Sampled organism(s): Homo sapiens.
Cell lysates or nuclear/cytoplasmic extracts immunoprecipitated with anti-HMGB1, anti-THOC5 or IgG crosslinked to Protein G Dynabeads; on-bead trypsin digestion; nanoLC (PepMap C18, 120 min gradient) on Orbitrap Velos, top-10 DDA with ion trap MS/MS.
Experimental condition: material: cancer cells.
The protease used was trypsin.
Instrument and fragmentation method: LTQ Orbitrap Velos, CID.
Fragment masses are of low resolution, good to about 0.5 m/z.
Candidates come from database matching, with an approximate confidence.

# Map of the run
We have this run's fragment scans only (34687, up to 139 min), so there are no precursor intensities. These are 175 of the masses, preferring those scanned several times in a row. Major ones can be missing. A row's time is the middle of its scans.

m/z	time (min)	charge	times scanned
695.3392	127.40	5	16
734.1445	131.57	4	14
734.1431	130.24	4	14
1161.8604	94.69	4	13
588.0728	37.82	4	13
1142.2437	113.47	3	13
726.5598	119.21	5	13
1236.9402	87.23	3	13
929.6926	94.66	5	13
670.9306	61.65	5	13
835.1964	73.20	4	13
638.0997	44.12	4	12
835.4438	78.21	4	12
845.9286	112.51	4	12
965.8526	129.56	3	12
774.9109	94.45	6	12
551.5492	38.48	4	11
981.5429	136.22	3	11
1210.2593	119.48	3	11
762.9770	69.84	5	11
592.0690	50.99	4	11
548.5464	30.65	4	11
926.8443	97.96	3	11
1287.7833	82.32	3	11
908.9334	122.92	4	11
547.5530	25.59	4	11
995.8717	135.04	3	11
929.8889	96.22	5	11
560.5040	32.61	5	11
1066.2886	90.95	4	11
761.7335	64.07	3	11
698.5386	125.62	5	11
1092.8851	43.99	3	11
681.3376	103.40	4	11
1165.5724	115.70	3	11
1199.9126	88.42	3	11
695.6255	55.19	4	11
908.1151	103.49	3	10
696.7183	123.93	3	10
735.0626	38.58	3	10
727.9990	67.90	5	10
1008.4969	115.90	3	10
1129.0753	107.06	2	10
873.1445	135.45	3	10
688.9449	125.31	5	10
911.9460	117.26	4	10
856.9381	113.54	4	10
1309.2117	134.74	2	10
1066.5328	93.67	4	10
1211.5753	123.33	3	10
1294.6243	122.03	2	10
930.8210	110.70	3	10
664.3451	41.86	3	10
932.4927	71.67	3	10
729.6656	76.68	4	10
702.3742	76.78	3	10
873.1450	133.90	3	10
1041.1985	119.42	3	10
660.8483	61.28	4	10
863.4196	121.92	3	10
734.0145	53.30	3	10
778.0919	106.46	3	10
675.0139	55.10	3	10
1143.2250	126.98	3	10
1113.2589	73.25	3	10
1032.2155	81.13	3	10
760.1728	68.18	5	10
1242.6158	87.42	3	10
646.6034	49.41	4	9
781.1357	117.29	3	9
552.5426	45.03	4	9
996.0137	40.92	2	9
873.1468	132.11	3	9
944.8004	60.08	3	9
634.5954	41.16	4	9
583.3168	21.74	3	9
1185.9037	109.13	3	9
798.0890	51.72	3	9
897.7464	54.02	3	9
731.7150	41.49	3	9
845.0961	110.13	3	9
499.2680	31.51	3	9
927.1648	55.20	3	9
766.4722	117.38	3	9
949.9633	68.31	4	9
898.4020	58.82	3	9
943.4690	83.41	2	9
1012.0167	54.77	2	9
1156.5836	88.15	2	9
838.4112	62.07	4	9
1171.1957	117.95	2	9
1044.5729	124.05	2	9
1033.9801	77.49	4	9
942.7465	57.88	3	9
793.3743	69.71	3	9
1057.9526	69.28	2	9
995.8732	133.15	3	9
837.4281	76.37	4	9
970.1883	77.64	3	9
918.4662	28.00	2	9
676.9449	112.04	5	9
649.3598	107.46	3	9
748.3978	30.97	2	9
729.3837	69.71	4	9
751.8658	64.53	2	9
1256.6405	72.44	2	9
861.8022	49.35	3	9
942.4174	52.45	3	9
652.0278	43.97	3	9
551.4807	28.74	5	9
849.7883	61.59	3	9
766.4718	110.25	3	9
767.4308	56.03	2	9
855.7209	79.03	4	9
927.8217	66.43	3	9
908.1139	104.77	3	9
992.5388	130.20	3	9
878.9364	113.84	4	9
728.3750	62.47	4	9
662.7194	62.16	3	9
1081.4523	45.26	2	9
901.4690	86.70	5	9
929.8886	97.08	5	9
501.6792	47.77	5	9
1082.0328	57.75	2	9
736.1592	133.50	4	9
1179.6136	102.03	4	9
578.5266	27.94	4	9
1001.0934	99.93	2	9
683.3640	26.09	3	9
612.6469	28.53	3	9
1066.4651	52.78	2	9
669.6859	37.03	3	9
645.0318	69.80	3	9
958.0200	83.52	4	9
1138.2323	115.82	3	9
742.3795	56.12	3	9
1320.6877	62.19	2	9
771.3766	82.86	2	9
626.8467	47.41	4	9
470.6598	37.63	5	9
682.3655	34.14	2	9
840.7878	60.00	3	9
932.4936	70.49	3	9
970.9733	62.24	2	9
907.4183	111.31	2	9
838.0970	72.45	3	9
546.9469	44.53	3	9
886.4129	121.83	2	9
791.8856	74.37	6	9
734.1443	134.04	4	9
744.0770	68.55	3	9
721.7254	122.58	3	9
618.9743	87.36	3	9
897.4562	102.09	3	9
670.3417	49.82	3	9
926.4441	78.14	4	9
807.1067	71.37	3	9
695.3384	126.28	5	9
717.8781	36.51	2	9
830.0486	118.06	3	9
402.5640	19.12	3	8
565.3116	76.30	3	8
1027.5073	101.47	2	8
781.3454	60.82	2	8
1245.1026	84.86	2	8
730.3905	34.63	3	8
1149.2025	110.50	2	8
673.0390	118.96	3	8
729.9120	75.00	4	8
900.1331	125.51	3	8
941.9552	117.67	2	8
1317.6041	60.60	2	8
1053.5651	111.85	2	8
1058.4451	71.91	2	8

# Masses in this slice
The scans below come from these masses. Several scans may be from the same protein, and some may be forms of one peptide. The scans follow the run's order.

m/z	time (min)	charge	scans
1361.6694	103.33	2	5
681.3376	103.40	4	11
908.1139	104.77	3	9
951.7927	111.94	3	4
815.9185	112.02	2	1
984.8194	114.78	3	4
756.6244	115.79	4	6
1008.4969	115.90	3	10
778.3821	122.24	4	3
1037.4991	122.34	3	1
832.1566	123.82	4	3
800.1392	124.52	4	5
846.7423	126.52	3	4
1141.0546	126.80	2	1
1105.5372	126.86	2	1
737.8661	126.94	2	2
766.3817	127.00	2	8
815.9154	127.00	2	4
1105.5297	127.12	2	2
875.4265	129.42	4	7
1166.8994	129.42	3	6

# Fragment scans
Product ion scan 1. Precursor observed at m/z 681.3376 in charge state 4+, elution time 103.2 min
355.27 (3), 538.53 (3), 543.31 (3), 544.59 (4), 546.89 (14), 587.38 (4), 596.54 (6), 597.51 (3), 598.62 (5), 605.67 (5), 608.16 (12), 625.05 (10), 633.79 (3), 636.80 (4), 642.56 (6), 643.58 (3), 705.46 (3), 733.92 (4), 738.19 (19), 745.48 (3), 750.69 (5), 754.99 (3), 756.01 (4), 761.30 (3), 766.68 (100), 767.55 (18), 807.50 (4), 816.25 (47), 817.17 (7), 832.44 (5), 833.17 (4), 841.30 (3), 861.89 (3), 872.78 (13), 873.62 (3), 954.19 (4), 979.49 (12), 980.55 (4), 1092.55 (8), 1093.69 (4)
Peptide call: ALQEACEAYLVGLFEDTNLCAIHAK
Est. probability: 90%
Competing matches: none in contention
Matched peaks:
- 355.27: y3
- 642.56: y6
- 608.16: y11^2+
- 738.19: y13^2+
- 766.68: y14^2+
- 872.78: y16^2+
- 954.19: y17^2+
- 745.48: b7
- 979.49: b9
- 546.89: b10^2+
- 625.05: b12^2+
- 816.25: y15^2+ or b8
- 643.58: y6 isotope
- 980.55: b9 isotope

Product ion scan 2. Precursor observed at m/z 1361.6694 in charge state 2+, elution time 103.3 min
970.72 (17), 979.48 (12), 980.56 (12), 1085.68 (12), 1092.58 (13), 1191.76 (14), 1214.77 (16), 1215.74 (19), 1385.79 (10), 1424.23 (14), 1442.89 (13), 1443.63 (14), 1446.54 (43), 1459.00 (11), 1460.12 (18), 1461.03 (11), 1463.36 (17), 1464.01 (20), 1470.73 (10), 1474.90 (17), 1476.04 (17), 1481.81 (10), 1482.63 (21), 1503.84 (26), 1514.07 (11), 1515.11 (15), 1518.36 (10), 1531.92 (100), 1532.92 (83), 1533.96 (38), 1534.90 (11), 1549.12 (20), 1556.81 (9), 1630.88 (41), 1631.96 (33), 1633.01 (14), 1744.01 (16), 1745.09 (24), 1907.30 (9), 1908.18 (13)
Peptide call: ALQEACEAYLVGLFEDTNLCAIHAK
Est. probability: 90%
Competing matches: none in contention
Matched peaks:
- 970.72: y9
- 1085.68: y10
- 1214.77: y11
- 1474.90: y13
- 1531.92: y14
- 1630.88: y15
- 1744.01: y16
- 979.48: b9
- 1092.58: b10
- 1191.76: b11
- 1476.04: y13 isotope
- 1532.92: y14 isotope
- 1631.96: y15 isotope

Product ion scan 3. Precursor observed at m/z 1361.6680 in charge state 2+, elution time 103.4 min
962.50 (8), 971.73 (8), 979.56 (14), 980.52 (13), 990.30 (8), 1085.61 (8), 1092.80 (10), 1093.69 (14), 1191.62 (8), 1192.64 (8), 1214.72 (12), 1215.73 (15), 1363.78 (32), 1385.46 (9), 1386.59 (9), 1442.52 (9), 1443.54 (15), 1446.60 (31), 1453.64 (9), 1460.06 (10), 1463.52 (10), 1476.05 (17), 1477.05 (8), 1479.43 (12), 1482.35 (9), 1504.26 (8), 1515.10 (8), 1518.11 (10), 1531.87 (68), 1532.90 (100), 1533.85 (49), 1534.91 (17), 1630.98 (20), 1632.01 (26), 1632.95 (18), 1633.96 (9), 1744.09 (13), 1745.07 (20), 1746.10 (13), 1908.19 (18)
The same precursor as scan 2 and at about the same time. Shared peaks include scan 2's b9, b11, y10, y11, y14, y15 and y16.
Peptide call: ALQEACEAYLVGLFEDTNLCAIHAK
Est. probability: 60%
Competing matches: something unlisted (prob. 40%)
Matched peaks:
- 1085.61: y10
- 1214.72: y11
- 1531.87: y14
- 1630.98: y15
- 1744.09: y16
- 979.56: b9
- 1191.62: b11
- 962.50: b9-17

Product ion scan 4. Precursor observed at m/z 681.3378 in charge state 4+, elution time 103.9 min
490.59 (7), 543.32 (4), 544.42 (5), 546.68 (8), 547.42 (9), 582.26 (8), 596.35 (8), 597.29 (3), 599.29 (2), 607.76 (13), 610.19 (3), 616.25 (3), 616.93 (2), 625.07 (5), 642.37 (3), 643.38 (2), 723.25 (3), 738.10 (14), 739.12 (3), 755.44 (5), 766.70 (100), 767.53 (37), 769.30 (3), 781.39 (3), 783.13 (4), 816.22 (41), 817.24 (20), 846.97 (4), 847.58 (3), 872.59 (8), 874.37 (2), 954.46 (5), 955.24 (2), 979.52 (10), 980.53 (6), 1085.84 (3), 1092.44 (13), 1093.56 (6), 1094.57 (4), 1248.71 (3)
Same precursor as scan 1. The peaks in common include scan 1's b9, y6, y11^2+, y13^2+, y14^2+ and y16^2+.
Peptide call: ALQEACEAYLVGLFEDTNLCAIHAK
Est. probability: 90%
Competing matches: none in contention
Matched peaks:
- 642.37: y6
- 755.44: y7
- 543.32: y10^2+
- 607.76: y11^2+
- 738.10: y13^2+
- 766.70: y14^2+
- 872.59: y16^2+
- 616.25: b6
- 979.52: b9
- 596.35: b11^2+
- 1248.71: b12
- 599.29: b6-17
- 816.22: y15^2+ or b8
- 1092.44: b10 or b20^2+
- 980.53: b9 isotope

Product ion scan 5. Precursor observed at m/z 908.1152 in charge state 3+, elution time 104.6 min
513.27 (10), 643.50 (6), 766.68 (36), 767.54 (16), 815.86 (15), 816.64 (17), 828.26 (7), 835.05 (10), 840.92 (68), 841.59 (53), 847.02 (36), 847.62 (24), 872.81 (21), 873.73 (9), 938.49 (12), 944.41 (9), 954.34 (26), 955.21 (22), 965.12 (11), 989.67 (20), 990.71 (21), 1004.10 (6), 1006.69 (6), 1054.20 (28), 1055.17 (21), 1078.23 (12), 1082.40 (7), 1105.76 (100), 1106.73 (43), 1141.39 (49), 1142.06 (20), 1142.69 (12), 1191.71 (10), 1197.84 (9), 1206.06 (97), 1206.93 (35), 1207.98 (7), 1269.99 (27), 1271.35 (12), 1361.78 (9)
Same neutral mass as scan 1, at another charge. The peaks in common include scan 1's y14^2+, y16^2+ and y17^2+.
Peptide call: ALQEACEAYLVGLFEDTNLCAIHAK
Est. probability: 90%
Competing matches: none in contention
Matched peaks:
- 766.68: y14^2+
- 815.86: y15^2+
- 872.81: y16^2+
- 954.34: y17^2+
- 989.67: y18^2+
- 1054.20: y19^2+
- 1105.76: y20^2+
- 1141.39: y21^2+
- 1206.06: y22^2+
- 1269.99: y23^2+
- 847.02: y23^3+
- 513.27: b5
- 1191.71: b11
- 1361.78: y12 or b13

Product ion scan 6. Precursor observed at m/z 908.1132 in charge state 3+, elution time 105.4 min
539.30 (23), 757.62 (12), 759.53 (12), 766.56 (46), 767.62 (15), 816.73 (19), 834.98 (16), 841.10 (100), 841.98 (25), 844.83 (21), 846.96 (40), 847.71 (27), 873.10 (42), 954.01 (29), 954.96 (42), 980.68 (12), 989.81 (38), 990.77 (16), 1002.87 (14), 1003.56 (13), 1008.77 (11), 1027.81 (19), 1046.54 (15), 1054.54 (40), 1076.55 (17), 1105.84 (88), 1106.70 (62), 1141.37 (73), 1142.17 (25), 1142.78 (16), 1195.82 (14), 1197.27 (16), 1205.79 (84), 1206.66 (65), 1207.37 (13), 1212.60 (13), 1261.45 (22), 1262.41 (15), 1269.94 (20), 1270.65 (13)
Same precursor as scan 5. The peaks in common include scan 5's y14^2+, y17^2+, y18^2+, y20^2+, y21^2+, y22^2+, y23^2+ and y23^3+.
Peptide call: ALQEACEAYLVGLFEDTNLCAIHAK
Est. probability: 90%
Competing matches: none in contention
Matched peaks:
- 539.30: y5
- 766.56: y14^2+
- 954.01: y17^2+
- 989.81: y18^2+
- 1105.84: y20^2+
- 1141.37: y21^2+
- 1205.79: y22^2+
- 1269.94: y23^2+
- 846.96: y23^3+
- 980.68: y18-18^2+

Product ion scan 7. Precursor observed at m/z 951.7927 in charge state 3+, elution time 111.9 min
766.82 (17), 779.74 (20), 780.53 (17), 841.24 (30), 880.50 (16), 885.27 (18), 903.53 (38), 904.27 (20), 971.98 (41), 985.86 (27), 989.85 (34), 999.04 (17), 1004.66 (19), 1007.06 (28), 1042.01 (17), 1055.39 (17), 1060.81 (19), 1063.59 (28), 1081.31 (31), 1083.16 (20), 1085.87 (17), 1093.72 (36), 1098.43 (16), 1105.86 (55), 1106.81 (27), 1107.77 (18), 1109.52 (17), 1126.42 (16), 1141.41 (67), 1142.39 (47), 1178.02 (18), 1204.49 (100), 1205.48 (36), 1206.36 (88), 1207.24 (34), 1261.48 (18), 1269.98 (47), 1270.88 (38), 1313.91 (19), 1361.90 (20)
Relative to scan 5, the neutral mass is about 131.03 Da heavier. The peaks in common include that scan's y14^2+, y18^2+, y20^2+, y21^2+ and y23^2+.
Peptide call: MALQEACEAYLVGLFEDTNLCAIHAK
Est. probability: 90%
Competing matches: none in contention
Matched peaks:
- 766.82: y14^2+
- 989.85: y18^2+
- 1105.86: y20^2+
- 1141.41: y21^2+
- 1269.98: y23^2+
- 885.27: b16^2+
- 1361.90: y25^2+ or y12

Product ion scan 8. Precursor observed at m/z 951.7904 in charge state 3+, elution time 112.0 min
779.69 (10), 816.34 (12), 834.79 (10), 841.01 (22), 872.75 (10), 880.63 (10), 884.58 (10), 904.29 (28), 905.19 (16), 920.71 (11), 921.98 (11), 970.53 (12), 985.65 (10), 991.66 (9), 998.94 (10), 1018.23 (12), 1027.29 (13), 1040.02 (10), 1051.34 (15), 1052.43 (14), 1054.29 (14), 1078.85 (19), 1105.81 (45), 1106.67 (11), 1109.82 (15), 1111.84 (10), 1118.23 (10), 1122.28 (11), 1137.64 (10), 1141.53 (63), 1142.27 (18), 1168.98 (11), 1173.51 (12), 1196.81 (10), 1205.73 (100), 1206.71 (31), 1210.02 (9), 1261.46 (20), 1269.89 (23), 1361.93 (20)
Same precursor as scan 7 and at about the same time. Shared peaks include that scan's y20^2+, y21^2+ and y23^2+.
Peptide call: MALQEACEAYLVGLFEDTNLCAIHAK
Est. probability: 90%
Competing matches: none in contention
Matched peaks:
- 970.53: y9
- 872.75: y16^2+
- 1054.29: y19^2+
- 1105.81: y20^2+
- 1141.53: y21^2+
- 1205.73: y22^2+
- 1269.89: y23^2+
- 1361.93: y25^2+

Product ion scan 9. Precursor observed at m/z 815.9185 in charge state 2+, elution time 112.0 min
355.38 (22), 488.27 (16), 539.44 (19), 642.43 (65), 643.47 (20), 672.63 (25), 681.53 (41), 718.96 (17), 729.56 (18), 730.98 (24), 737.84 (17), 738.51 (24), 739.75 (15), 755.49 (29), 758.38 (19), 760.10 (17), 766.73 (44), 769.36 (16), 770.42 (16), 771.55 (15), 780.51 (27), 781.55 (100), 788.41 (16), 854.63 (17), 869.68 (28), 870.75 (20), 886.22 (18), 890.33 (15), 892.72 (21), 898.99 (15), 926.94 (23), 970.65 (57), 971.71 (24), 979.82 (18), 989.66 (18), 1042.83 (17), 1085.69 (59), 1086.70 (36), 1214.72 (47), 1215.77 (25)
Compared with scan 1, the neutral mass is about 1091.50 Da lighter. Shared peaks include that scan's y3, y6 and y14^2+.
Peptide call: VGLFEDTNLCAIHAK
Est. probability: 90%
Competing matches: none in contention
Matched peaks:
- 355.38: y3
- 539.44: y5
- 642.43: y6
- 755.49: y7
- 869.68: y8
- 970.65: y9
- 1085.69: y10
- 1214.72: y11
- 681.53: y12^2+
- 766.73: y14^2+
- 989.66: b9
- 672.63: y12-18^2+
- 870.75: y8 isotope
- 971.71: y9 isotope
- 1086.70: y10 isotope
- 1215.77: y11 isotope

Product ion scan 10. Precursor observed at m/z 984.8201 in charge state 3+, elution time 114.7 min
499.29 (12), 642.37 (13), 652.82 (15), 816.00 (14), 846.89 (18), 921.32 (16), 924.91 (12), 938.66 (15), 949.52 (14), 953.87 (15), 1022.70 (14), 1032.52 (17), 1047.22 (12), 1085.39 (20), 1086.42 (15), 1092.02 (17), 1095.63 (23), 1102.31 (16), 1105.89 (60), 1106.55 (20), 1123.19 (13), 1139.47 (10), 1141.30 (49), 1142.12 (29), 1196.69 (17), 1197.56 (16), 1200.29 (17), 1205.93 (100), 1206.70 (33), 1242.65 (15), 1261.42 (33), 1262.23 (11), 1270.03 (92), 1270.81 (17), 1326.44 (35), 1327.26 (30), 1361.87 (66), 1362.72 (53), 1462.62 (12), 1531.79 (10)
Relative to scan 7, the neutral mass is about 99.08 Da heavier. Shared peaks include that scan's y20^2+, y21^2+ and y23^2+. Shifted by that mass, divided by the ion's charge: scan 7's y14^2+ to 816.00 (y15^2+ here).
Peptide call: VMALQEACEAYLVGLFEDTNLCAIHAK
Est. probability: 90%
Competing matches: none in contention
Matched peaks:
- 642.37: y6
- 1085.39: y10
- 1531.79: y14
- 816.00: y15^2+
- 953.87: y17^2+
- 1105.89: y20^2+
- 1141.30: y21^2+
- 1205.93: y22^2+
- 1270.03: y23^2+
- 846.89: y23^3+
- 1326.44: y24^2+
- 1196.69: y22-18^2+ or y11-18
- 1361.87: y25^2+ or y12
- 1086.42: y10 isotope

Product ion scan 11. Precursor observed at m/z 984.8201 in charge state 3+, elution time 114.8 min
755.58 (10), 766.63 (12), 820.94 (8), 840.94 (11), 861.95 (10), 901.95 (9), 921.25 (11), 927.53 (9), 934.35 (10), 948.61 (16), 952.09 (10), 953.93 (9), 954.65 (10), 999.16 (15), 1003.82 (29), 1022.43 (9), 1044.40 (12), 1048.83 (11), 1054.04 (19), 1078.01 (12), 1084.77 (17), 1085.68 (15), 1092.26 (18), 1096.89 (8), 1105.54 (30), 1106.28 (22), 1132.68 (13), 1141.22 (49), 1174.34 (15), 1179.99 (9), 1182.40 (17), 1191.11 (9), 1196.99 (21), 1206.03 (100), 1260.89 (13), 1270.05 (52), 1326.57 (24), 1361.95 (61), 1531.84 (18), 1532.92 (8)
The same precursor as scan 10 and at about the same time. The peaks in common include that scan's y14, y20^2+, y21^2+, y22^2+, y23^2+ and y24^2+.
Peptide call: VMALQEACEAYLVGLFEDTNLCAIHAK
Est. probability: 90%
Competing matches: none in contention
Matched peaks:
- 755.58: y7
- 1531.84: y14
- 766.63: y14^2+
- 1054.04: y19^2+
- 1105.54: y20^2+
- 1141.22: y21^2+
- 1206.03: y22^2+
- 1270.05: y23^2+
- 1326.57: y24^2+
- 952.09: y26^3+
- 1260.89: y23-18^2+
- 1361.95: y25^2+ or y12
- 1532.92: y14 isotope

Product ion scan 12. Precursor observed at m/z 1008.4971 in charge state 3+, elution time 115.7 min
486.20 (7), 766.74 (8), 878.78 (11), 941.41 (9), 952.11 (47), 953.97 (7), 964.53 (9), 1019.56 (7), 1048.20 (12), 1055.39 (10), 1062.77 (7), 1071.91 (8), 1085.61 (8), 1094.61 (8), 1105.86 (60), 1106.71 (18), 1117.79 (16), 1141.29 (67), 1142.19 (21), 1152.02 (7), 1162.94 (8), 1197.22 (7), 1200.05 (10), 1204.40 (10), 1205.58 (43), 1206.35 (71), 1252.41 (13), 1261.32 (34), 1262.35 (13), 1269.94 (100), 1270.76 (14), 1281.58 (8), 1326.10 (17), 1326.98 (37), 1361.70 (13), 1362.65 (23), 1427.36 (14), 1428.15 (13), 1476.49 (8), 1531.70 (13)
Compared with scan 10, the neutral mass is about 71.03 Da heavier. Shared peaks include that scan's y10, y14, y17^2+, y20^2+, y21^2+, y22^2+ and y23^2+.
Peptide call: AVMALQEACEAYLVGLFEDTNLCAIHAK
Est. probability: 90%
Competing matches: none in contention
Matched peaks:
- 1085.61: y10
- 1361.70: y12
- 1531.70: y14
- 953.97: y17^2+
- 1105.86: y20^2+
- 1141.29: y21^2+
- 1205.58: y22^2+
- 1269.94: y23^2+
- 1427.36: y26^2+
- 952.11: y26^3+
- 486.20: b5
- 766.74: y14^2+ or b15-18^2+
- 1326.10: y24^2+ or b25-18^2+

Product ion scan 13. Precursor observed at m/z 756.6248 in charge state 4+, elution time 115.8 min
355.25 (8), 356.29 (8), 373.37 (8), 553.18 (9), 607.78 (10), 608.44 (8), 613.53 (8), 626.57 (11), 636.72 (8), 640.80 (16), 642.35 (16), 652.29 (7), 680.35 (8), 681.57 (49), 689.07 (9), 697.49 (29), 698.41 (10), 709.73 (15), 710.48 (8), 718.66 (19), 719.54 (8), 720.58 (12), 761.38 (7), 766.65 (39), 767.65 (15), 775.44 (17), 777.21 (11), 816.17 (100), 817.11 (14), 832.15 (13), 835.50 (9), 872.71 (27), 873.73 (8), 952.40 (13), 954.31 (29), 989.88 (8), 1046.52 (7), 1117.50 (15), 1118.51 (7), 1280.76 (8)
Compared with scan 10, this peptide measures about 71.03 Da heavier. Recurring here: that scan's y6, y15^2+ and y17^2+.
Peptide call: AVMALQEACEAYLVGLFEDTNLCAIHAK
Est. probability: 90%
Competing matches: none in contention
Matched peaks:
- 355.25: y3
- 642.35: y6
- 607.78: y11^2+
- 681.57: y12^2+
- 766.65: y14^2+
- 816.17: y15^2+
- 872.71: y16^2+
- 954.31: y17^2+
- 636.72: y17^3+
- 989.88: y18^2+
- 761.38: y21^3+
- 373.37: b4
- 1046.52: b10
- 1117.50: b11
- 1280.76: b12
- 640.80: b12^2+
- 775.44: b15^2+
- 832.15: b16^2+
- 1118.51: b11 isotope

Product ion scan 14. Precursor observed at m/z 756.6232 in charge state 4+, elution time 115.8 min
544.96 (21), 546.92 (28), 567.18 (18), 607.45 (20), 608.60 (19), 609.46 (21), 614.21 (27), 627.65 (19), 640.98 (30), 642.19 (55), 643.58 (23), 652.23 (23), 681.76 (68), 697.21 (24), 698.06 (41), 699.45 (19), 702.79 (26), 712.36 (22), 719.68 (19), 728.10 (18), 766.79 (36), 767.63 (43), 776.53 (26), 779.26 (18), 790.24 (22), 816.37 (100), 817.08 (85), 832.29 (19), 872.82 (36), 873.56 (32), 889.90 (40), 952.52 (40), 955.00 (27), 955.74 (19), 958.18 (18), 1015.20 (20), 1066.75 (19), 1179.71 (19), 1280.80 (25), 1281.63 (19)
The same precursor as scan 13 and at about the same time. The peaks in common include that scan's b16^2+, y6, y15^2+ and y16^2+.
Peptide call: AVMALQEACEAYLVGLFEDTNLCAIHAK
Est. probability: 90%
Competing matches: none in contention
Matched peaks:
- 642.19: y6
- 816.37: y15^2+
- 872.82: y16^2+
- 614.21: b6
- 832.29: b16^2+

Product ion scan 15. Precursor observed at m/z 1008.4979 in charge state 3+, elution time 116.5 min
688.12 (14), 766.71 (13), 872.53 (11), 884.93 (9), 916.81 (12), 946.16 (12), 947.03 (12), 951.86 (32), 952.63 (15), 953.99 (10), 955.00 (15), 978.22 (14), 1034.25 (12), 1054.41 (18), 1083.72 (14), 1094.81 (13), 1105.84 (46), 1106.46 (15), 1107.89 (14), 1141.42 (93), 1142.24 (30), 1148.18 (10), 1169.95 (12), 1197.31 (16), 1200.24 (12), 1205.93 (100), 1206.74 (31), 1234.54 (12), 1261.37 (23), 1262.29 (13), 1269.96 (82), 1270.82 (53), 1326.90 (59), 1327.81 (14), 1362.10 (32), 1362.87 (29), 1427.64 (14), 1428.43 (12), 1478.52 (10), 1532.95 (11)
Same precursor as scan 12. Recurring here: scan 12's y17^2+, y20^2+, y21^2+, y22^2+, y23^2+, y26^2+ and y26^3+.
Peptide call: AVMALQEACEAYLVGLFEDTNLCAIHAK
Est. probability: 90%
Competing matches: none in contention
Matched peaks:
- 872.53: y16^2+
- 953.99: y17^2+
- 1054.41: y19^2+
- 1105.84: y20^2+
- 1141.42: y21^2+
- 1205.93: y22^2+
- 1269.96: y23^2+
- 1362.10: y25^2+
- 1427.64: y26^2+
- 951.86: y26^3+
- 766.71: y14^2+ or b15-18^2+

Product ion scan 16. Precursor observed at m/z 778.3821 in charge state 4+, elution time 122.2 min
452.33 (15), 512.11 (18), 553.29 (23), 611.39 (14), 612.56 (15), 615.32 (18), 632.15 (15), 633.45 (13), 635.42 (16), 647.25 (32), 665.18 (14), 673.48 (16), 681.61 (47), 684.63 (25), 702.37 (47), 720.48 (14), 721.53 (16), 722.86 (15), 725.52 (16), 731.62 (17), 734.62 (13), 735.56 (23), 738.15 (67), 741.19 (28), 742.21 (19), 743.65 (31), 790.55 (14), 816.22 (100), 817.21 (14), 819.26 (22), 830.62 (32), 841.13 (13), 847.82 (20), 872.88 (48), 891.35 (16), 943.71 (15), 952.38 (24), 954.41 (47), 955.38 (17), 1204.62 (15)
Relative to scan 13, this peptide measures about 87.03 Da heavier. The peaks in common include that scan's y12^2+, y15^2+, y16^2+ and y17^2+. Moved by the same mass, divided by the ion's charge: that scan's b11 to 1204.62 (b12 here), b15^2+ to 819.26 (b16^2+ here).
Peptide call: SAVMALQEACEAYLVGLFEDTNLCAIHAK
Est. probability: 60%
Competing matches: something unlisted (prob. 40%)
Matched peaks:
- 681.61: y12^2+
- 738.15: y13^2+
- 816.22: y15^2+
- 872.88: y16^2+
- 954.41: y17^2+
- 830.62: b8
- 1204.62: b12
- 741.19: b14^2+
- 790.55: b15^2+
- 819.26: b16^2+

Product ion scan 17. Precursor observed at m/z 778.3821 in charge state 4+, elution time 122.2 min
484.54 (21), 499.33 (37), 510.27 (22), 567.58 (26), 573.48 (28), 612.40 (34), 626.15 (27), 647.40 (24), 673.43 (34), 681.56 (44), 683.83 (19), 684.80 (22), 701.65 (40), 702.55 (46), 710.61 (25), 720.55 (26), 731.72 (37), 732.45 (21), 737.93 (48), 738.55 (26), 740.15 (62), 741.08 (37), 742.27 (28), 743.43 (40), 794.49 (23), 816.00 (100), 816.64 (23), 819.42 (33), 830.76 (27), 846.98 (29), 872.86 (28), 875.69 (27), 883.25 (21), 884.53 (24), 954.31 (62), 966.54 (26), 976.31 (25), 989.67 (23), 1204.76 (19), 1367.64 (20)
Against scan 13, this peptide measures about 87.03 Da heavier. Shared peaks include scan 13's y12^2+, y15^2+, y16^2+, y17^2+ and y18^2+. Moved by the same mass, divided by the ion's charge: that scan's b11 to 1204.76 (b12 here), b12 to 1367.64 (b13 here), b16^2+ to 875.69 (b17^2+ here).
Peptide call: SAVMALQEACEAYLVGLFEDTNLCAIHAK
Est. probability: 90%
Competing matches: none in contention
Matched peaks:
- 681.56: y12^2+
- 816.00: y15^2+
- 872.86: y16^2+
- 954.31: y17^2+
- 989.67: y18^2+
- 846.98: y23^3+
- 573.48: b6
- 701.65: b7
- 830.76: b8
- 567.58: b11^2+
- 1204.76: b12
- 1367.64: b13
- 875.69: b17^2+

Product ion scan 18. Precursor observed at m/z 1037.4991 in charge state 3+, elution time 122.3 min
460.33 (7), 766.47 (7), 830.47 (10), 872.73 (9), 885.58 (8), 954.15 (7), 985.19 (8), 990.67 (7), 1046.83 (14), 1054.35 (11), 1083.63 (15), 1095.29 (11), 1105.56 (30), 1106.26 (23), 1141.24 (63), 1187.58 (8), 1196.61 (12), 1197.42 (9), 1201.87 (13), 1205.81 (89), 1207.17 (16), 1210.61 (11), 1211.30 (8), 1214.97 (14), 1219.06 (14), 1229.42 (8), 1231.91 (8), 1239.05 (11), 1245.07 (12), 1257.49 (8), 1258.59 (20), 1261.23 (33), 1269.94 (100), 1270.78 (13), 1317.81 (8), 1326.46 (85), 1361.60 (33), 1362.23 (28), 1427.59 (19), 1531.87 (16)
Same neutral mass as scan 17, at another charge and at about the same time. The peaks in common include that scan's b8, y16^2+ and y17^2+.
Peptide call: SAVMALQEACEAYLVGLFEDTNLCAIHAK
Est. probability: 90%
Competing matches: none in contention
Matched peaks:
- 1361.60: y12
- 1531.87: y14
- 766.47: y14^2+
- 872.73: y16^2+
- 954.15: y17^2+
- 1054.35: y19^2+
- 1141.24: y21^2+
- 1205.81: y22^2+
- 1269.94: y23^2+
- 1326.46: y24^2+
- 1427.59: y26^2+
- 985.19: y27^3+
- 460.33: b5
- 830.47: b8
- 1187.58: b12-17
- 1105.56: y20^2+ or a11
- 1196.61: y11-18 or y22-18^2+

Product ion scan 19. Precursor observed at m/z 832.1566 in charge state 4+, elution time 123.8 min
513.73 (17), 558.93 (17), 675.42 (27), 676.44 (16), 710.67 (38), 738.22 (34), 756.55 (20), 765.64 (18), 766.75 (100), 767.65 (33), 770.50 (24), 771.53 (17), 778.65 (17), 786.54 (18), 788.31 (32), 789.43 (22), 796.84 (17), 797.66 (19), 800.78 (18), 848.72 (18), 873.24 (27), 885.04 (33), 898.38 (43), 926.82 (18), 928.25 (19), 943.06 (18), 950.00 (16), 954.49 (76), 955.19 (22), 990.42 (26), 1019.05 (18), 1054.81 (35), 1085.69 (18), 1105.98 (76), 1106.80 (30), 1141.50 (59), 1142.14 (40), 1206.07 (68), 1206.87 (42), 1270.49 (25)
Relative to scan 18, this peptide measures about 215.12 Da heavier. Recurring here: that scan's y21^2+ and y22^2+. Moved by the same mass: that scan's b5 to 675.42 (b7 here).
Peptide call: QSSAVMALQEACEAYLVGLFEDTNLCAIHAK
Est. probability: 90%
Competing matches: none in contention
Matched peaks:
- 1085.69: y10
- 1105.98: y20^2+
- 1141.50: y21^2+
- 1206.07: y22^2+
- 675.42: b7
- 788.31: b8
- 558.93: b11^2+
- 848.72: b16^2+
- 926.82: b18^2+
- 770.50: b8-18
- 898.38: b17^2+ or b9-18

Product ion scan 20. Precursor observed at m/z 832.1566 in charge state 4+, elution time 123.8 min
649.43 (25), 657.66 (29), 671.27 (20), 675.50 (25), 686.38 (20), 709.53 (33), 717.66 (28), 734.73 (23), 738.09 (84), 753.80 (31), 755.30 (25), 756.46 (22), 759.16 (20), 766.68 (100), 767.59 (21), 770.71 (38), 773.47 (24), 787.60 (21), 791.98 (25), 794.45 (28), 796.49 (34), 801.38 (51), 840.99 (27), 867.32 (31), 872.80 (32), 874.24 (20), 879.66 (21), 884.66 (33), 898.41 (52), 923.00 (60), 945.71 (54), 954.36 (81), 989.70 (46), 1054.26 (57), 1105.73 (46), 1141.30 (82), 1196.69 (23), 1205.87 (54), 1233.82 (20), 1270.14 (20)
Same precursor as scan 19 and at about the same time. Recurring here: scan 19's b7, y20^2+, y21^2+ and y22^2+.
Peptide call: QSSAVMALQEACEAYLVGLFEDTNLCAIHAK
Est. probability: 90%
Competing matches: none in contention
Matched peaks:
- 755.30: y7
- 766.68: y14^2+
- 872.80: y16^2+
- 954.36: y17^2+
- 989.70: y18^2+
- 1054.26: y19^2+
- 1105.73: y20^2+
- 1141.30: y21^2+
- 1205.87: y22^2+
- 884.66: y24^3+
- 675.50: b7
- 791.98: b15^2+
- 898.41: b17^2+ or b9-18
- 1196.69: y22-18^2+ or y11-18

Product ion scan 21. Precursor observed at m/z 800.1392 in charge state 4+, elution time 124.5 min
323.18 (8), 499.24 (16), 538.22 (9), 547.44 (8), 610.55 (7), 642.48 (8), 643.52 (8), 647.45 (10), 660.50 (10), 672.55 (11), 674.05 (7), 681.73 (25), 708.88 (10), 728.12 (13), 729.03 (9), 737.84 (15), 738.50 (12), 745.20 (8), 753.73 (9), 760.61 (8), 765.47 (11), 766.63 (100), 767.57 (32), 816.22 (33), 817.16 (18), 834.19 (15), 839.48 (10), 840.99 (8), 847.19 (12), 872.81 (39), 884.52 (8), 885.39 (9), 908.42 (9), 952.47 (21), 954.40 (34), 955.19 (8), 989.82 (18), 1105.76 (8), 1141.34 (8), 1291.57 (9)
Against scan 17, the neutral mass is about 87.03 Da heavier. Shared peaks include scan 17's y15^2+, y16^2+, y17^2+ and y18^2+. Shifted by that mass: scan 17's b12 to 1291.57 (b13 here).
Peptide call: SSAVMALQEACEAYLVGLFEDTNLCAIHAK
Est. probability: 90%
Competing matches: none in contention
Matched peaks:
- 766.63: y14^2+
- 816.22: y15^2+
- 872.81: y16^2+
- 954.40: y17^2+
- 989.82: y18^2+
- 1141.34: y21^2+
- 884.52: y24^3+
- 908.42: y25^3+
- 547.44: b6
- 1291.57: b13
- 834.19: b16^2+
- 952.47: y9-18
- 660.50: b7 or y18^3+
- 737.84: y13^2+ or y20^3+
- 1105.76: y20^2+ or b21-18^2+

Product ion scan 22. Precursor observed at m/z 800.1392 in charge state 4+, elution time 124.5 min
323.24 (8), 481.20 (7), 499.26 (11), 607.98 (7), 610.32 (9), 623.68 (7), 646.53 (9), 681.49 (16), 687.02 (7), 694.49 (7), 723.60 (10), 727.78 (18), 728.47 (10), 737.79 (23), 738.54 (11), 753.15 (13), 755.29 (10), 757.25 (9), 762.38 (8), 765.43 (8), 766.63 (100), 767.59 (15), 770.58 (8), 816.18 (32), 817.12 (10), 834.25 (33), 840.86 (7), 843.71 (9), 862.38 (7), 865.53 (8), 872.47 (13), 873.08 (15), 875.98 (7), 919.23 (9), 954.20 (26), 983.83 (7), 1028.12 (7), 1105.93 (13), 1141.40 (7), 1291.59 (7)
Same precursor as scan 21 and at about the same time. The peaks in common include that scan's b13, b16^2+, y14^2+, y15^2+, y16^2+, y17^2+ and y21^2+.
Peptide call: SSAVMALQEACEAYLVGLFEDTNLCAIHAK
Est. probability: 90%
Competing matches: none in contention
Matched peaks:
- 755.29: y7
- 607.98: y11^2+
- 681.49: y12^2+
- 766.63: y14^2+
- 816.18: y15^2+
- 872.47: y16^2+
- 954.20: y17^2+
- 1141.40: y21^2+
- 1291.59: b13
- 646.53: b13^2+
- 727.78: b14^2+
- 834.25: b16^2+
- 862.38: b17^2+
- 919.23: b18^2+
- 770.58: b8-18
- 737.79: y13^2+ or y20^3+
- 1105.93: y20^2+ or b21-18^2+

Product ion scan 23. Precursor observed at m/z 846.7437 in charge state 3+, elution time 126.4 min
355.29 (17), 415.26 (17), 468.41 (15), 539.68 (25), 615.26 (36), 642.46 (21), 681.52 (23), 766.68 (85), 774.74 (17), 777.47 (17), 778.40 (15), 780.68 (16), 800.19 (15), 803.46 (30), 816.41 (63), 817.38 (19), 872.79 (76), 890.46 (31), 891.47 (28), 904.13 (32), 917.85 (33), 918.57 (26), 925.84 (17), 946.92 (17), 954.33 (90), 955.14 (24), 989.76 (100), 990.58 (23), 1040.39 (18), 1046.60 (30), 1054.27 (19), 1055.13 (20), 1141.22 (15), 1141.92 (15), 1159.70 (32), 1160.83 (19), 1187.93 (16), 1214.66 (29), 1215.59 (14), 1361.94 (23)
Against scan 6, this peptide measures about 184.11 Da lighter. Recurring here: that scan's y5, y14^2+, y17^2+, y18^2+ and y21^2+.
Peptide call: QEACEAYLVGLFEDTNLCAIHAK
Est. probability: 90%
Competing matches: none in contention
Matched peaks:
- 355.29: y3
- 468.41: y4
- 539.68: y5
- 642.46: y6
- 1214.66: y11
- 1361.94: y12
- 681.52: y12^2+
- 766.68: y14^2+
- 816.41: y15^2+
- 872.79: y16^2+
- 954.33: y17^2+
- 989.76: y18^2+
- 1054.27: y19^2+
- 1141.22: y21^2+
- 415.26: b4-17
- 777.47: b7-18
- 890.46: b8-18
- 1046.60: b10-18
- 1159.70: b11-18
- 1187.93: b22-18^2+
- 1160.83: b11-18 isotope
- 1215.59: y11 isotope

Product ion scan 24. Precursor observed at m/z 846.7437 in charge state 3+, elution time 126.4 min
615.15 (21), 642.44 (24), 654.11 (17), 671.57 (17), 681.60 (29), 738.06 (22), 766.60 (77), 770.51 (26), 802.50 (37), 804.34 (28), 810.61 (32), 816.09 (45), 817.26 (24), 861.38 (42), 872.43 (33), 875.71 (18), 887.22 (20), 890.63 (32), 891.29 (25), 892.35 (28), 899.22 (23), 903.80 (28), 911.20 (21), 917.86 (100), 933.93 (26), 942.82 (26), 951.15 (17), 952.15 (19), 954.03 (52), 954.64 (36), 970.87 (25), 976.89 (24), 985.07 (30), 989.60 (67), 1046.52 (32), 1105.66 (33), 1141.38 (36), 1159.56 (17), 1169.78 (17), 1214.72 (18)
Same precursor as scan 23 and at about the same time. Recurring here: scan 23's y11, y12^2+, y14^2+, y15^2+, y16^2+, y17^2+, y18^2+ and y21^2+.
Peptide call: QEACEAYLVGLFEDTNLCAIHAK
Est. probability: 90%
Competing matches: none in contention
Matched peaks:
- 642.44: y6
- 1214.72: y11
- 681.60: y12^2+
- 738.06: y13^2+
- 766.60: y14^2+
- 816.09: y15^2+
- 872.43: y16^2+
- 954.03: y17^2+
- 989.60: y18^2+
- 1105.66: y20^2+
- 1141.38: y21^2+
- 804.34: y22^3+
- 892.35: b16^2+
- 615.15: b6-17
- 891.29: b8-17
- 1159.56: b11-18

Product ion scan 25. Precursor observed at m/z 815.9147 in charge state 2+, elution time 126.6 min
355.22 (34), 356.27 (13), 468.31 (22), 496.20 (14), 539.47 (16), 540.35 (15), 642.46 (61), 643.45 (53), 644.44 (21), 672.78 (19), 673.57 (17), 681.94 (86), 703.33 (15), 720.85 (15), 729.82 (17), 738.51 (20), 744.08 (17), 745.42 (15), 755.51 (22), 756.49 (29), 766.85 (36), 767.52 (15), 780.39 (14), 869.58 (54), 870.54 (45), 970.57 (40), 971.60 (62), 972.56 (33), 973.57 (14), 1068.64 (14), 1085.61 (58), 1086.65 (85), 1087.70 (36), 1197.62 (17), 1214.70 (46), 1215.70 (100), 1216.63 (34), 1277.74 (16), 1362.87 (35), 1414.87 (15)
The same precursor as scan 9, but 15 min later. Shared peaks include scan 9's y5, y6, y7, y8, y9, y10, y11 and y14^2+.
Peptide call: VGLFEDTNLCAIHAK
Est. probability: 90%
Competing matches: none in contention
Matched peaks:
- 355.22: y3
- 468.31: y4
- 539.47: y5
- 642.46: y6
- 755.51: y7
- 869.58: y8
- 970.57: y9
- 1085.61: y10
- 1214.70: y11
- 766.85: y14^2+
- 1068.64: y10-17
- 1197.62: y11-17
- 971.60: b9-18
- 972.56: b9-18 isotope

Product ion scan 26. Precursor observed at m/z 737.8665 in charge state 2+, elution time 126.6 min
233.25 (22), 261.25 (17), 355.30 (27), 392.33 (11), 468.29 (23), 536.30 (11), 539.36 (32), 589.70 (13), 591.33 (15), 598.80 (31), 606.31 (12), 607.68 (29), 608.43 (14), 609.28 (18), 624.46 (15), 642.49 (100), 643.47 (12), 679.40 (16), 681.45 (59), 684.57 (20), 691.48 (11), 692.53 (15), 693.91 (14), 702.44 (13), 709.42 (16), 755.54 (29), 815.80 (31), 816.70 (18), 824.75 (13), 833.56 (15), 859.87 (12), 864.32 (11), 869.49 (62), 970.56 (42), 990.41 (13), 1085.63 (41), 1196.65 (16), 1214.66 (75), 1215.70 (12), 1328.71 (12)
Against scan 25, this peptide measures about 156.10 Da lighter. Shared peaks include scan 25's y4, y5, y6, y7, y8, y9, y10 and y11.
Peptide call: LFEDTNLCAIHAK
Est. probability: 90%
Competing matches: none in contention
Matched peaks:
- 355.30: y3
- 468.29: y4
- 539.36: y5
- 642.49: y6
- 755.54: y7
- 869.49: y8
- 970.56: y9
- 1085.63: y10
- 1214.66: y11
- 681.45: y12^2+
- 261.25: b2
- 606.31: b5
- 833.56: b7
- 1328.71: b12
- 624.46: y6-18
- 1196.65: y11-18
- 702.44: b6-18
- 990.41: b9-17
- 233.25: a2
- 643.47: y6 isotope
- 1215.70: y11 isotope

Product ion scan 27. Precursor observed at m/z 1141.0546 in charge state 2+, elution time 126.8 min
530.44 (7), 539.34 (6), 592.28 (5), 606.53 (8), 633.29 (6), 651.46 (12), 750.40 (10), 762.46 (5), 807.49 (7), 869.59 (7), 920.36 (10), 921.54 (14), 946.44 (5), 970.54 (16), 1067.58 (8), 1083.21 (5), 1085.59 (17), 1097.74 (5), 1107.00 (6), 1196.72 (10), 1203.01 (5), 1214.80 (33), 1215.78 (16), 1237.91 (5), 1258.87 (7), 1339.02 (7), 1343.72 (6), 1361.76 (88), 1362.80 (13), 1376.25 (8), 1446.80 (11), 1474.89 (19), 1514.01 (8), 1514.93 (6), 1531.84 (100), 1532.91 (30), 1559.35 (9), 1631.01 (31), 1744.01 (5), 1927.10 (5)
Against scan 23, this peptide measures about 257.11 Da lighter. The peaks in common include scan 23's y5, y11 and y12.
Peptide call: ACEAYLVGLFEDTNLCAIHAK
Est. probability: 90%
Competing matches: none in contention
Matched peaks:
- 539.34: y5
- 869.59: y8
- 970.54: y9
- 1085.59: y10
- 1214.80: y11
- 1361.76: y12
- 1474.89: y13
- 1531.84: y14
- 1631.01: y15
- 1744.01: y16
- 651.46: b6
- 750.40: b7
- 807.49: b8
- 920.36: b9
- 1067.58: b10
- 1196.72: b11
- 1927.10: b18
- 1343.72: y12-18
- 1514.01: y14-18
- 633.29: b6-18
- 1215.78: y11 isotope
- 1362.80: y12 isotope
- 1532.91: y14 isotope

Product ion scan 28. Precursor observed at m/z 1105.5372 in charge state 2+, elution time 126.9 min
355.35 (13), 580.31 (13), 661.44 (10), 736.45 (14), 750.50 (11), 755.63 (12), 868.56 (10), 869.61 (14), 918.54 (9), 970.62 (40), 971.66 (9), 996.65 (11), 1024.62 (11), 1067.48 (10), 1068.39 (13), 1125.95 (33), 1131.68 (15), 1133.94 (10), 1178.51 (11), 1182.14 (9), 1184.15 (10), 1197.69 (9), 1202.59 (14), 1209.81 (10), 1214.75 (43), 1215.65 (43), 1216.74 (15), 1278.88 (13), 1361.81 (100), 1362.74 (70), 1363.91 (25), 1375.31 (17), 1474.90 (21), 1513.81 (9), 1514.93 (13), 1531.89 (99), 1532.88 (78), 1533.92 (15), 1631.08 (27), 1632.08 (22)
Against scan 27, this peptide measures about 71.03 Da lighter. Shared peaks include that scan's y8, y9, y11, y12, y13, y14 and y15. Moved by the same mass: that scan's b6 to 580.31 (b5 here), b8 to 736.45 (b7 here), b10 to 996.65 (b9 here).
Peptide call: CEAYLVGLFEDTNLCAIHAK
Est. probability: 90%
Competing matches: none in contention
Matched peaks:
- 355.35: y3
- 755.63: y7
- 869.61: y8
- 970.62: y9
- 1214.75: y11
- 1361.81: y12
- 1474.90: y13
- 1531.89: y14
- 1631.08: y15
- 580.31: b5
- 736.45: b7
- 996.65: b9
- 1197.69: y11-17
- 1513.81: y14-18
- 1514.93: y14-17
- 661.44: b6-18
- 971.66: y9 isotope
- 1362.74: y12 isotope
- 1532.88: y14 isotope
- 1632.08: y15 isotope

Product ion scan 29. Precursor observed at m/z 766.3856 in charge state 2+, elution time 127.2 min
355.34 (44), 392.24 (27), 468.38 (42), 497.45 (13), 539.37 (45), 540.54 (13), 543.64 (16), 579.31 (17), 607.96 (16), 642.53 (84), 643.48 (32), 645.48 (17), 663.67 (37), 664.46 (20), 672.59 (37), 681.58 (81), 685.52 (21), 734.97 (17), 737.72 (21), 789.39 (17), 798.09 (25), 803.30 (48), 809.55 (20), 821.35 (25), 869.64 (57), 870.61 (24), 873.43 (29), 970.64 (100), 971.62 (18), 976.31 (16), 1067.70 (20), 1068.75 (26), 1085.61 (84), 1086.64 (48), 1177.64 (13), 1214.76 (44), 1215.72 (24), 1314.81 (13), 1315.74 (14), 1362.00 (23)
Relative to scan 26, this peptide measures about 57.04 Da heavier. Shared peaks include scan 26's y4, y5, y6, y8, y9, y10, y11 and y12^2+. Shifted by that mass: scan 26's b5 to 663.67 (b6 here).
Peptide call: GLFEDTNLCAIHAK
Est. probability: 90%
Competing matches: none in contention
Matched peaks:
- 355.34: y3
- 468.38: y4
- 539.37: y5
- 642.53: y6
- 869.64: y8
- 970.64: y9
- 1085.61: y10
- 543.64: y10^2+
- 1214.76: y11
- 607.96: y11^2+
- 1362.00: y12
- 681.58: y12^2+
- 663.67: b6
- 1177.64: b11
- 1314.81: b12
- 1067.70: y10-18
- 645.48: b6-18
- 873.43: b8-17
- 540.54: y5 isotope
- 643.48: y6 isotope
- 870.61: y8 isotope
- 971.62: y9 isotope
- 1086.64: y10 isotope
- 1215.72: y11 isotope

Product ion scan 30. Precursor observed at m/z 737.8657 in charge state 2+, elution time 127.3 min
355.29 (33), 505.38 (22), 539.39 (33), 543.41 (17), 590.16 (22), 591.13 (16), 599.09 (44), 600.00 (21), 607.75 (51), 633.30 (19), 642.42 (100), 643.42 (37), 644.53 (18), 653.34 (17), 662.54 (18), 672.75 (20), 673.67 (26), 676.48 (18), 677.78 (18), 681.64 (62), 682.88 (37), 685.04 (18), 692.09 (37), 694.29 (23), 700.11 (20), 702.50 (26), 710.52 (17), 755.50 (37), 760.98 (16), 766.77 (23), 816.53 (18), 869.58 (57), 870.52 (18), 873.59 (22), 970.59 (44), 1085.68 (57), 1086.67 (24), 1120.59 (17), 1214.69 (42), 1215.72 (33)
The same precursor as scan 26. Recurring here: scan 26's y5, y6, y7, y8, y9, y10, y11 and y12^2+.
Peptide call: LFEDTNLCAIHAK
Est. probability: 90%
Competing matches: none in contention
Matched peaks:
- 355.29: y3
- 539.39: y5
- 642.42: y6
- 755.50: y7
- 869.58: y8
- 970.59: y9
- 1085.68: y10
- 543.41: y10^2+
- 1214.69: y11
- 607.75: y11^2+
- 681.64: y12^2+
- 505.38: b4
- 1120.59: b10
- 816.53: b7-17
- 643.42: y6 isotope
- 870.52: y8 isotope
- 1086.67: y10 isotope
- 1215.72: y11 isotope

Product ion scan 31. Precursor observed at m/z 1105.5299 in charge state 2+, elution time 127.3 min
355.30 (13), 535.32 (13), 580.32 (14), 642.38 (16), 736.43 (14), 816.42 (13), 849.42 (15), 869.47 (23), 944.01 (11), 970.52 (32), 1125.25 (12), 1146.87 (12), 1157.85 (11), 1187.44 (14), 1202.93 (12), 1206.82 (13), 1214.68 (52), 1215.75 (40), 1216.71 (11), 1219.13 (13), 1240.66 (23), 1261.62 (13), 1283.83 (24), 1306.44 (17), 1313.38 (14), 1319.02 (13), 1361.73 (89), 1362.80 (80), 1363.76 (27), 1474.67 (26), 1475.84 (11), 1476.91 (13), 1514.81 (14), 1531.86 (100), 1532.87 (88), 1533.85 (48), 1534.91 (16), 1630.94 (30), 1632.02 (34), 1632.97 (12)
Same precursor as scan 28 and at about the same time. Shared peaks include that scan's y3, y8, y9, y11, y12, y13, y14 and y15.
Peptide call: CEAYLVGLFEDTNLCAIHAK
Est. probability: 90%
Competing matches: none in contention
Matched peaks:
- 355.30: y3
- 642.38: y6
- 869.47: y8
- 970.52: y9
- 1214.68: y11
- 1361.73: y12
- 1474.67: y13
- 1531.86: y14
- 1630.94: y15
- 580.32: b5
- 736.43: b7
- 849.42: b8
- 1240.66: b11
- 1514.81: y14-17
- 1215.75: y11 isotope
- 1362.80: y12 isotope
- 1475.84: y13 isotope
- 1532.87: y14 isotope
- 1632.02: y15 isotope

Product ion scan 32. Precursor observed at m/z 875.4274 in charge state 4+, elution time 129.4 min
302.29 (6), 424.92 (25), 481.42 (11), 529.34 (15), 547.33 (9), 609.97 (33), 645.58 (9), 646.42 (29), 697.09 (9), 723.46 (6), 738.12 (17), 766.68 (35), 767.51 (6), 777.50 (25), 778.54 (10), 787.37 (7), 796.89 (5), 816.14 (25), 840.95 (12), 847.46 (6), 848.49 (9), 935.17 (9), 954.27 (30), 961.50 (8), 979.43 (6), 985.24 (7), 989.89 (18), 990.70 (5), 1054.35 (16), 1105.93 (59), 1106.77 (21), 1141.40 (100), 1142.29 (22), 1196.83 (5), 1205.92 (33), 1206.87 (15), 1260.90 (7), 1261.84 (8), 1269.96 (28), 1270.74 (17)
Peptide call: [+26.0157]-FQSSAVMALQEACEAYLVGLFEDTNLCAIHAK
Est. probability: 40%
Competing matches: something unlisted (prob. 60%)
Matched peaks:
- 738.12: y13^2+
- 766.68: y14^2+
- 816.14: y15^2+
- 954.27: y17^2+
- 989.89: y18^2+
- 1054.35: y19^2+
- 1105.93: y20^2+
- 1141.40: y21^2+
- 1205.92: y22^2+
- 1269.96: y23^2+
- 302.29: b2
- 547.33: b5
- 646.42: b6
- 777.50: b7
- 848.49: b8
- 424.92: b8^2+
- 961.50: b9
- 481.42: b9^2+
- 609.97: b11^2+
- 645.58: b12^2+
- 796.89: b15^2+
- 935.17: b17^2+
- 1260.90: y23-18^2+
- 529.34: b5-18
- 697.09: b13^2+ or y19-18^3+
- 778.54: b7 isotope

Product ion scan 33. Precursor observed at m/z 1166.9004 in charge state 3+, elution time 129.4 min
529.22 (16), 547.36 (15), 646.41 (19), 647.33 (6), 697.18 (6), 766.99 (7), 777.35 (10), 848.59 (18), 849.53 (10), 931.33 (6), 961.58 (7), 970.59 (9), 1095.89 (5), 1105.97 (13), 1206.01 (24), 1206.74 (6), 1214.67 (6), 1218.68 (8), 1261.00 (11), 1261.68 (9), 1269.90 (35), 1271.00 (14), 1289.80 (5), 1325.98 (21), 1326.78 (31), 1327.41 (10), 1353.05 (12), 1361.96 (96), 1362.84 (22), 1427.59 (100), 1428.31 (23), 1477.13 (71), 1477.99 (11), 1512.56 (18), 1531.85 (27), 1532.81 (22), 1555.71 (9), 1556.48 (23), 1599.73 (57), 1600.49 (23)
Peptide call: [+26.0157]-FQSSAVMALQEACEAYLVGLFEDTNLCAIHAK
Est. probability: 40%
Competing matches: something unlisted (prob. 60%)
Matched peaks:
- 970.59: y9
- 1214.67: y11
- 1531.85: y14
- 1105.97: y20^2+
- 1206.01: y22^2+
- 1269.90: y23^2+
- 1361.96: y25^2+
- 1427.59: y26^2+
- 1477.13: y27^2+
- 1512.56: y28^2+
- 1555.71: y29^2+
- 1599.73: y30^2+
- 547.36: b5
- 646.41: b6
- 777.35: b7
- 848.59: b8
- 961.58: b9
- 1218.68: b11
- 1289.80: b12
- 1261.68: a12
- 647.33: b6 isotope
- 849.53: b8 isotope
- 1532.81: y14 isotope

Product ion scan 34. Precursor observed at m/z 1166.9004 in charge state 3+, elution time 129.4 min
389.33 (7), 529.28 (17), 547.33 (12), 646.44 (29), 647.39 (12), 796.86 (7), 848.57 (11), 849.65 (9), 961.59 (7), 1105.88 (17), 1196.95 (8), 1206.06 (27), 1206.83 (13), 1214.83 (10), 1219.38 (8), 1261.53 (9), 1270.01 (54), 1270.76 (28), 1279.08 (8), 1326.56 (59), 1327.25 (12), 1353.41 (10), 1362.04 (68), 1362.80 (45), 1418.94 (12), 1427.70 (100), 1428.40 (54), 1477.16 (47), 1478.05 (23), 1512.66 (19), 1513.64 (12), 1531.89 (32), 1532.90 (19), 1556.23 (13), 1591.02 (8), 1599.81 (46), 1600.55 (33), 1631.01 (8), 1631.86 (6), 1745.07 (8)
Peptide call: [+26.0157]-FQSSAVMALQEACEAYLVGLFEDTNLCAIHAK
Est. probability: 35%
Competing matches: something unlisted (prob. 65%)
Matched peaks:
- 1214.83: y11
- 1531.89: y14
- 1631.01: y15
- 1105.88: y20^2+
- 1206.06: y22^2+
- 1270.01: y23^2+
- 1326.56: y24^2+
- 1362.04: y25^2+
- 1477.16: y27^2+
- 1512.66: y28^2+
- 1556.23: y29^2+
- 389.33: b3
- 547.33: b5
- 646.44: b6
- 848.57: b8
- 961.59: b9
- 796.86: b15^2+
- 529.28: b5-18
- 647.39: b6 isotope
- 1532.90: y14 isotope
- 1631.86: y15 isotope

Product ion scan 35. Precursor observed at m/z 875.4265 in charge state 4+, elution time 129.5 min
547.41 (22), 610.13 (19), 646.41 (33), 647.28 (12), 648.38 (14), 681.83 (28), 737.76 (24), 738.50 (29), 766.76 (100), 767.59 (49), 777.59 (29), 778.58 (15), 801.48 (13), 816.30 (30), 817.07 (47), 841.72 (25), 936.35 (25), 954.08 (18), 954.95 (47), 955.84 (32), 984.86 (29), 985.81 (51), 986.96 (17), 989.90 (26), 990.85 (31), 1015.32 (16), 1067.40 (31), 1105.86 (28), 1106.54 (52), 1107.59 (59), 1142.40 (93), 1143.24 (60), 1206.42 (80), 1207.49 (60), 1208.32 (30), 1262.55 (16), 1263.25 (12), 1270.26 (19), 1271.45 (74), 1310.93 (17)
Peptide call: [+26.0157]-FQSSAVMALQEACEAYLVGLFEDTNLCAIHAK
Est. probability: 30%
Competing matches: something unlisted (prob. 70%)
Matched peaks:
- 954.08: y17^2+
- 989.90: y18^2+
- 1105.86: y20^2+
- 547.41: b5
- 646.41: b6
- 777.59: b7
- 737.76: y20^3+ or y13^2+
- 984.86: b18^2+ or y27^3+
- 647.28: b6 isotope
- 778.58: b7 isotope

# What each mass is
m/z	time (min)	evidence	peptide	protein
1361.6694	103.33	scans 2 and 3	ALQEACEAYLVGLFEDTNLCAIHAK	H3C1
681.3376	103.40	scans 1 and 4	ALQEACEAYLVGLFEDTNLCAIHAK	H3C1
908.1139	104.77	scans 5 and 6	ALQEACEAYLVGLFEDTNLCAIHAK	H3C1
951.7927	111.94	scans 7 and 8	MALQEACEAYLVGLFEDTNLCAIHAK	H3C1
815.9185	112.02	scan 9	VGLFEDTNLCAIHAK	H3C1 (or a close relative)
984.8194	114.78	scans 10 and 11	VMALQEACEAYLVGLFEDTNLCAIHAK	H3C1
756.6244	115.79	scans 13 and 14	AVMALQEACEAYLVGLFEDTNLCAIHAK	H3C1
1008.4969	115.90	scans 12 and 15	AVMALQEACEAYLVGLFEDTNLCAIHAK	H3C1
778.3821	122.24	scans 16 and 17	SAVMALQEACEAYLVGLFEDTNLCAIHAK	H3C1
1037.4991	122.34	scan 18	SAVMALQEACEAYLVGLFEDTNLCAIHAK	H3C1
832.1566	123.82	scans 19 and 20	QSSAVMALQEACEAYLVGLFEDTNLCAIHAK	H3C1
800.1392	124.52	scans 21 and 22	SSAVMALQEACEAYLVGLFEDTNLCAIHAK	H3C1
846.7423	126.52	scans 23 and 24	QEACEAYLVGLFEDTNLCAIHAK	H3C1
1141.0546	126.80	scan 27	ACEAYLVGLFEDTNLCAIHAK	H3C1
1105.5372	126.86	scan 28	CEAYLVGLFEDTNLCAIHAK	H3C1
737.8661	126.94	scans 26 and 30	LFEDTNLCAIHAK	H3C1 (or a close relative)
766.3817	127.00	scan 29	GLFEDTNLCAIHAK	H3C1 (or a close relative)
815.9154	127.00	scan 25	VGLFEDTNLCAIHAK	H3C1 (or a close relative)
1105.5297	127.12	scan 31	CEAYLVGLFEDTNLCAIHAK	H3C1
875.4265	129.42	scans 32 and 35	[+26.0157]-FQSSAVMALQEACEAYLVGLFEDTNLCAIHAK (only a guess)	H3C1, if the peptide is right
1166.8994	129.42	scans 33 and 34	[+26.0157]-FQSSAVMALQEACEAYLVGLFEDTNLCAIHAK (only a guess)	H3C1, if the peptide is right

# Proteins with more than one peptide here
- Scans 1, 2, 4, 5, 6, 7, 8, 9, 10, 11, 12, 13, 14, 15, 17, 18, 19, 20, 21, 22, 23, 24, 25, 26, 27, 28, 29, 30 and 31: 13 peptides of Histone H3.1 (H3C1, P68431). These scans cover residues 86-116 of its 136 residues. 3 of the peptides could also come from a close relative. Scans 3, 16, 32, 33, 34 and 35 may belong here too.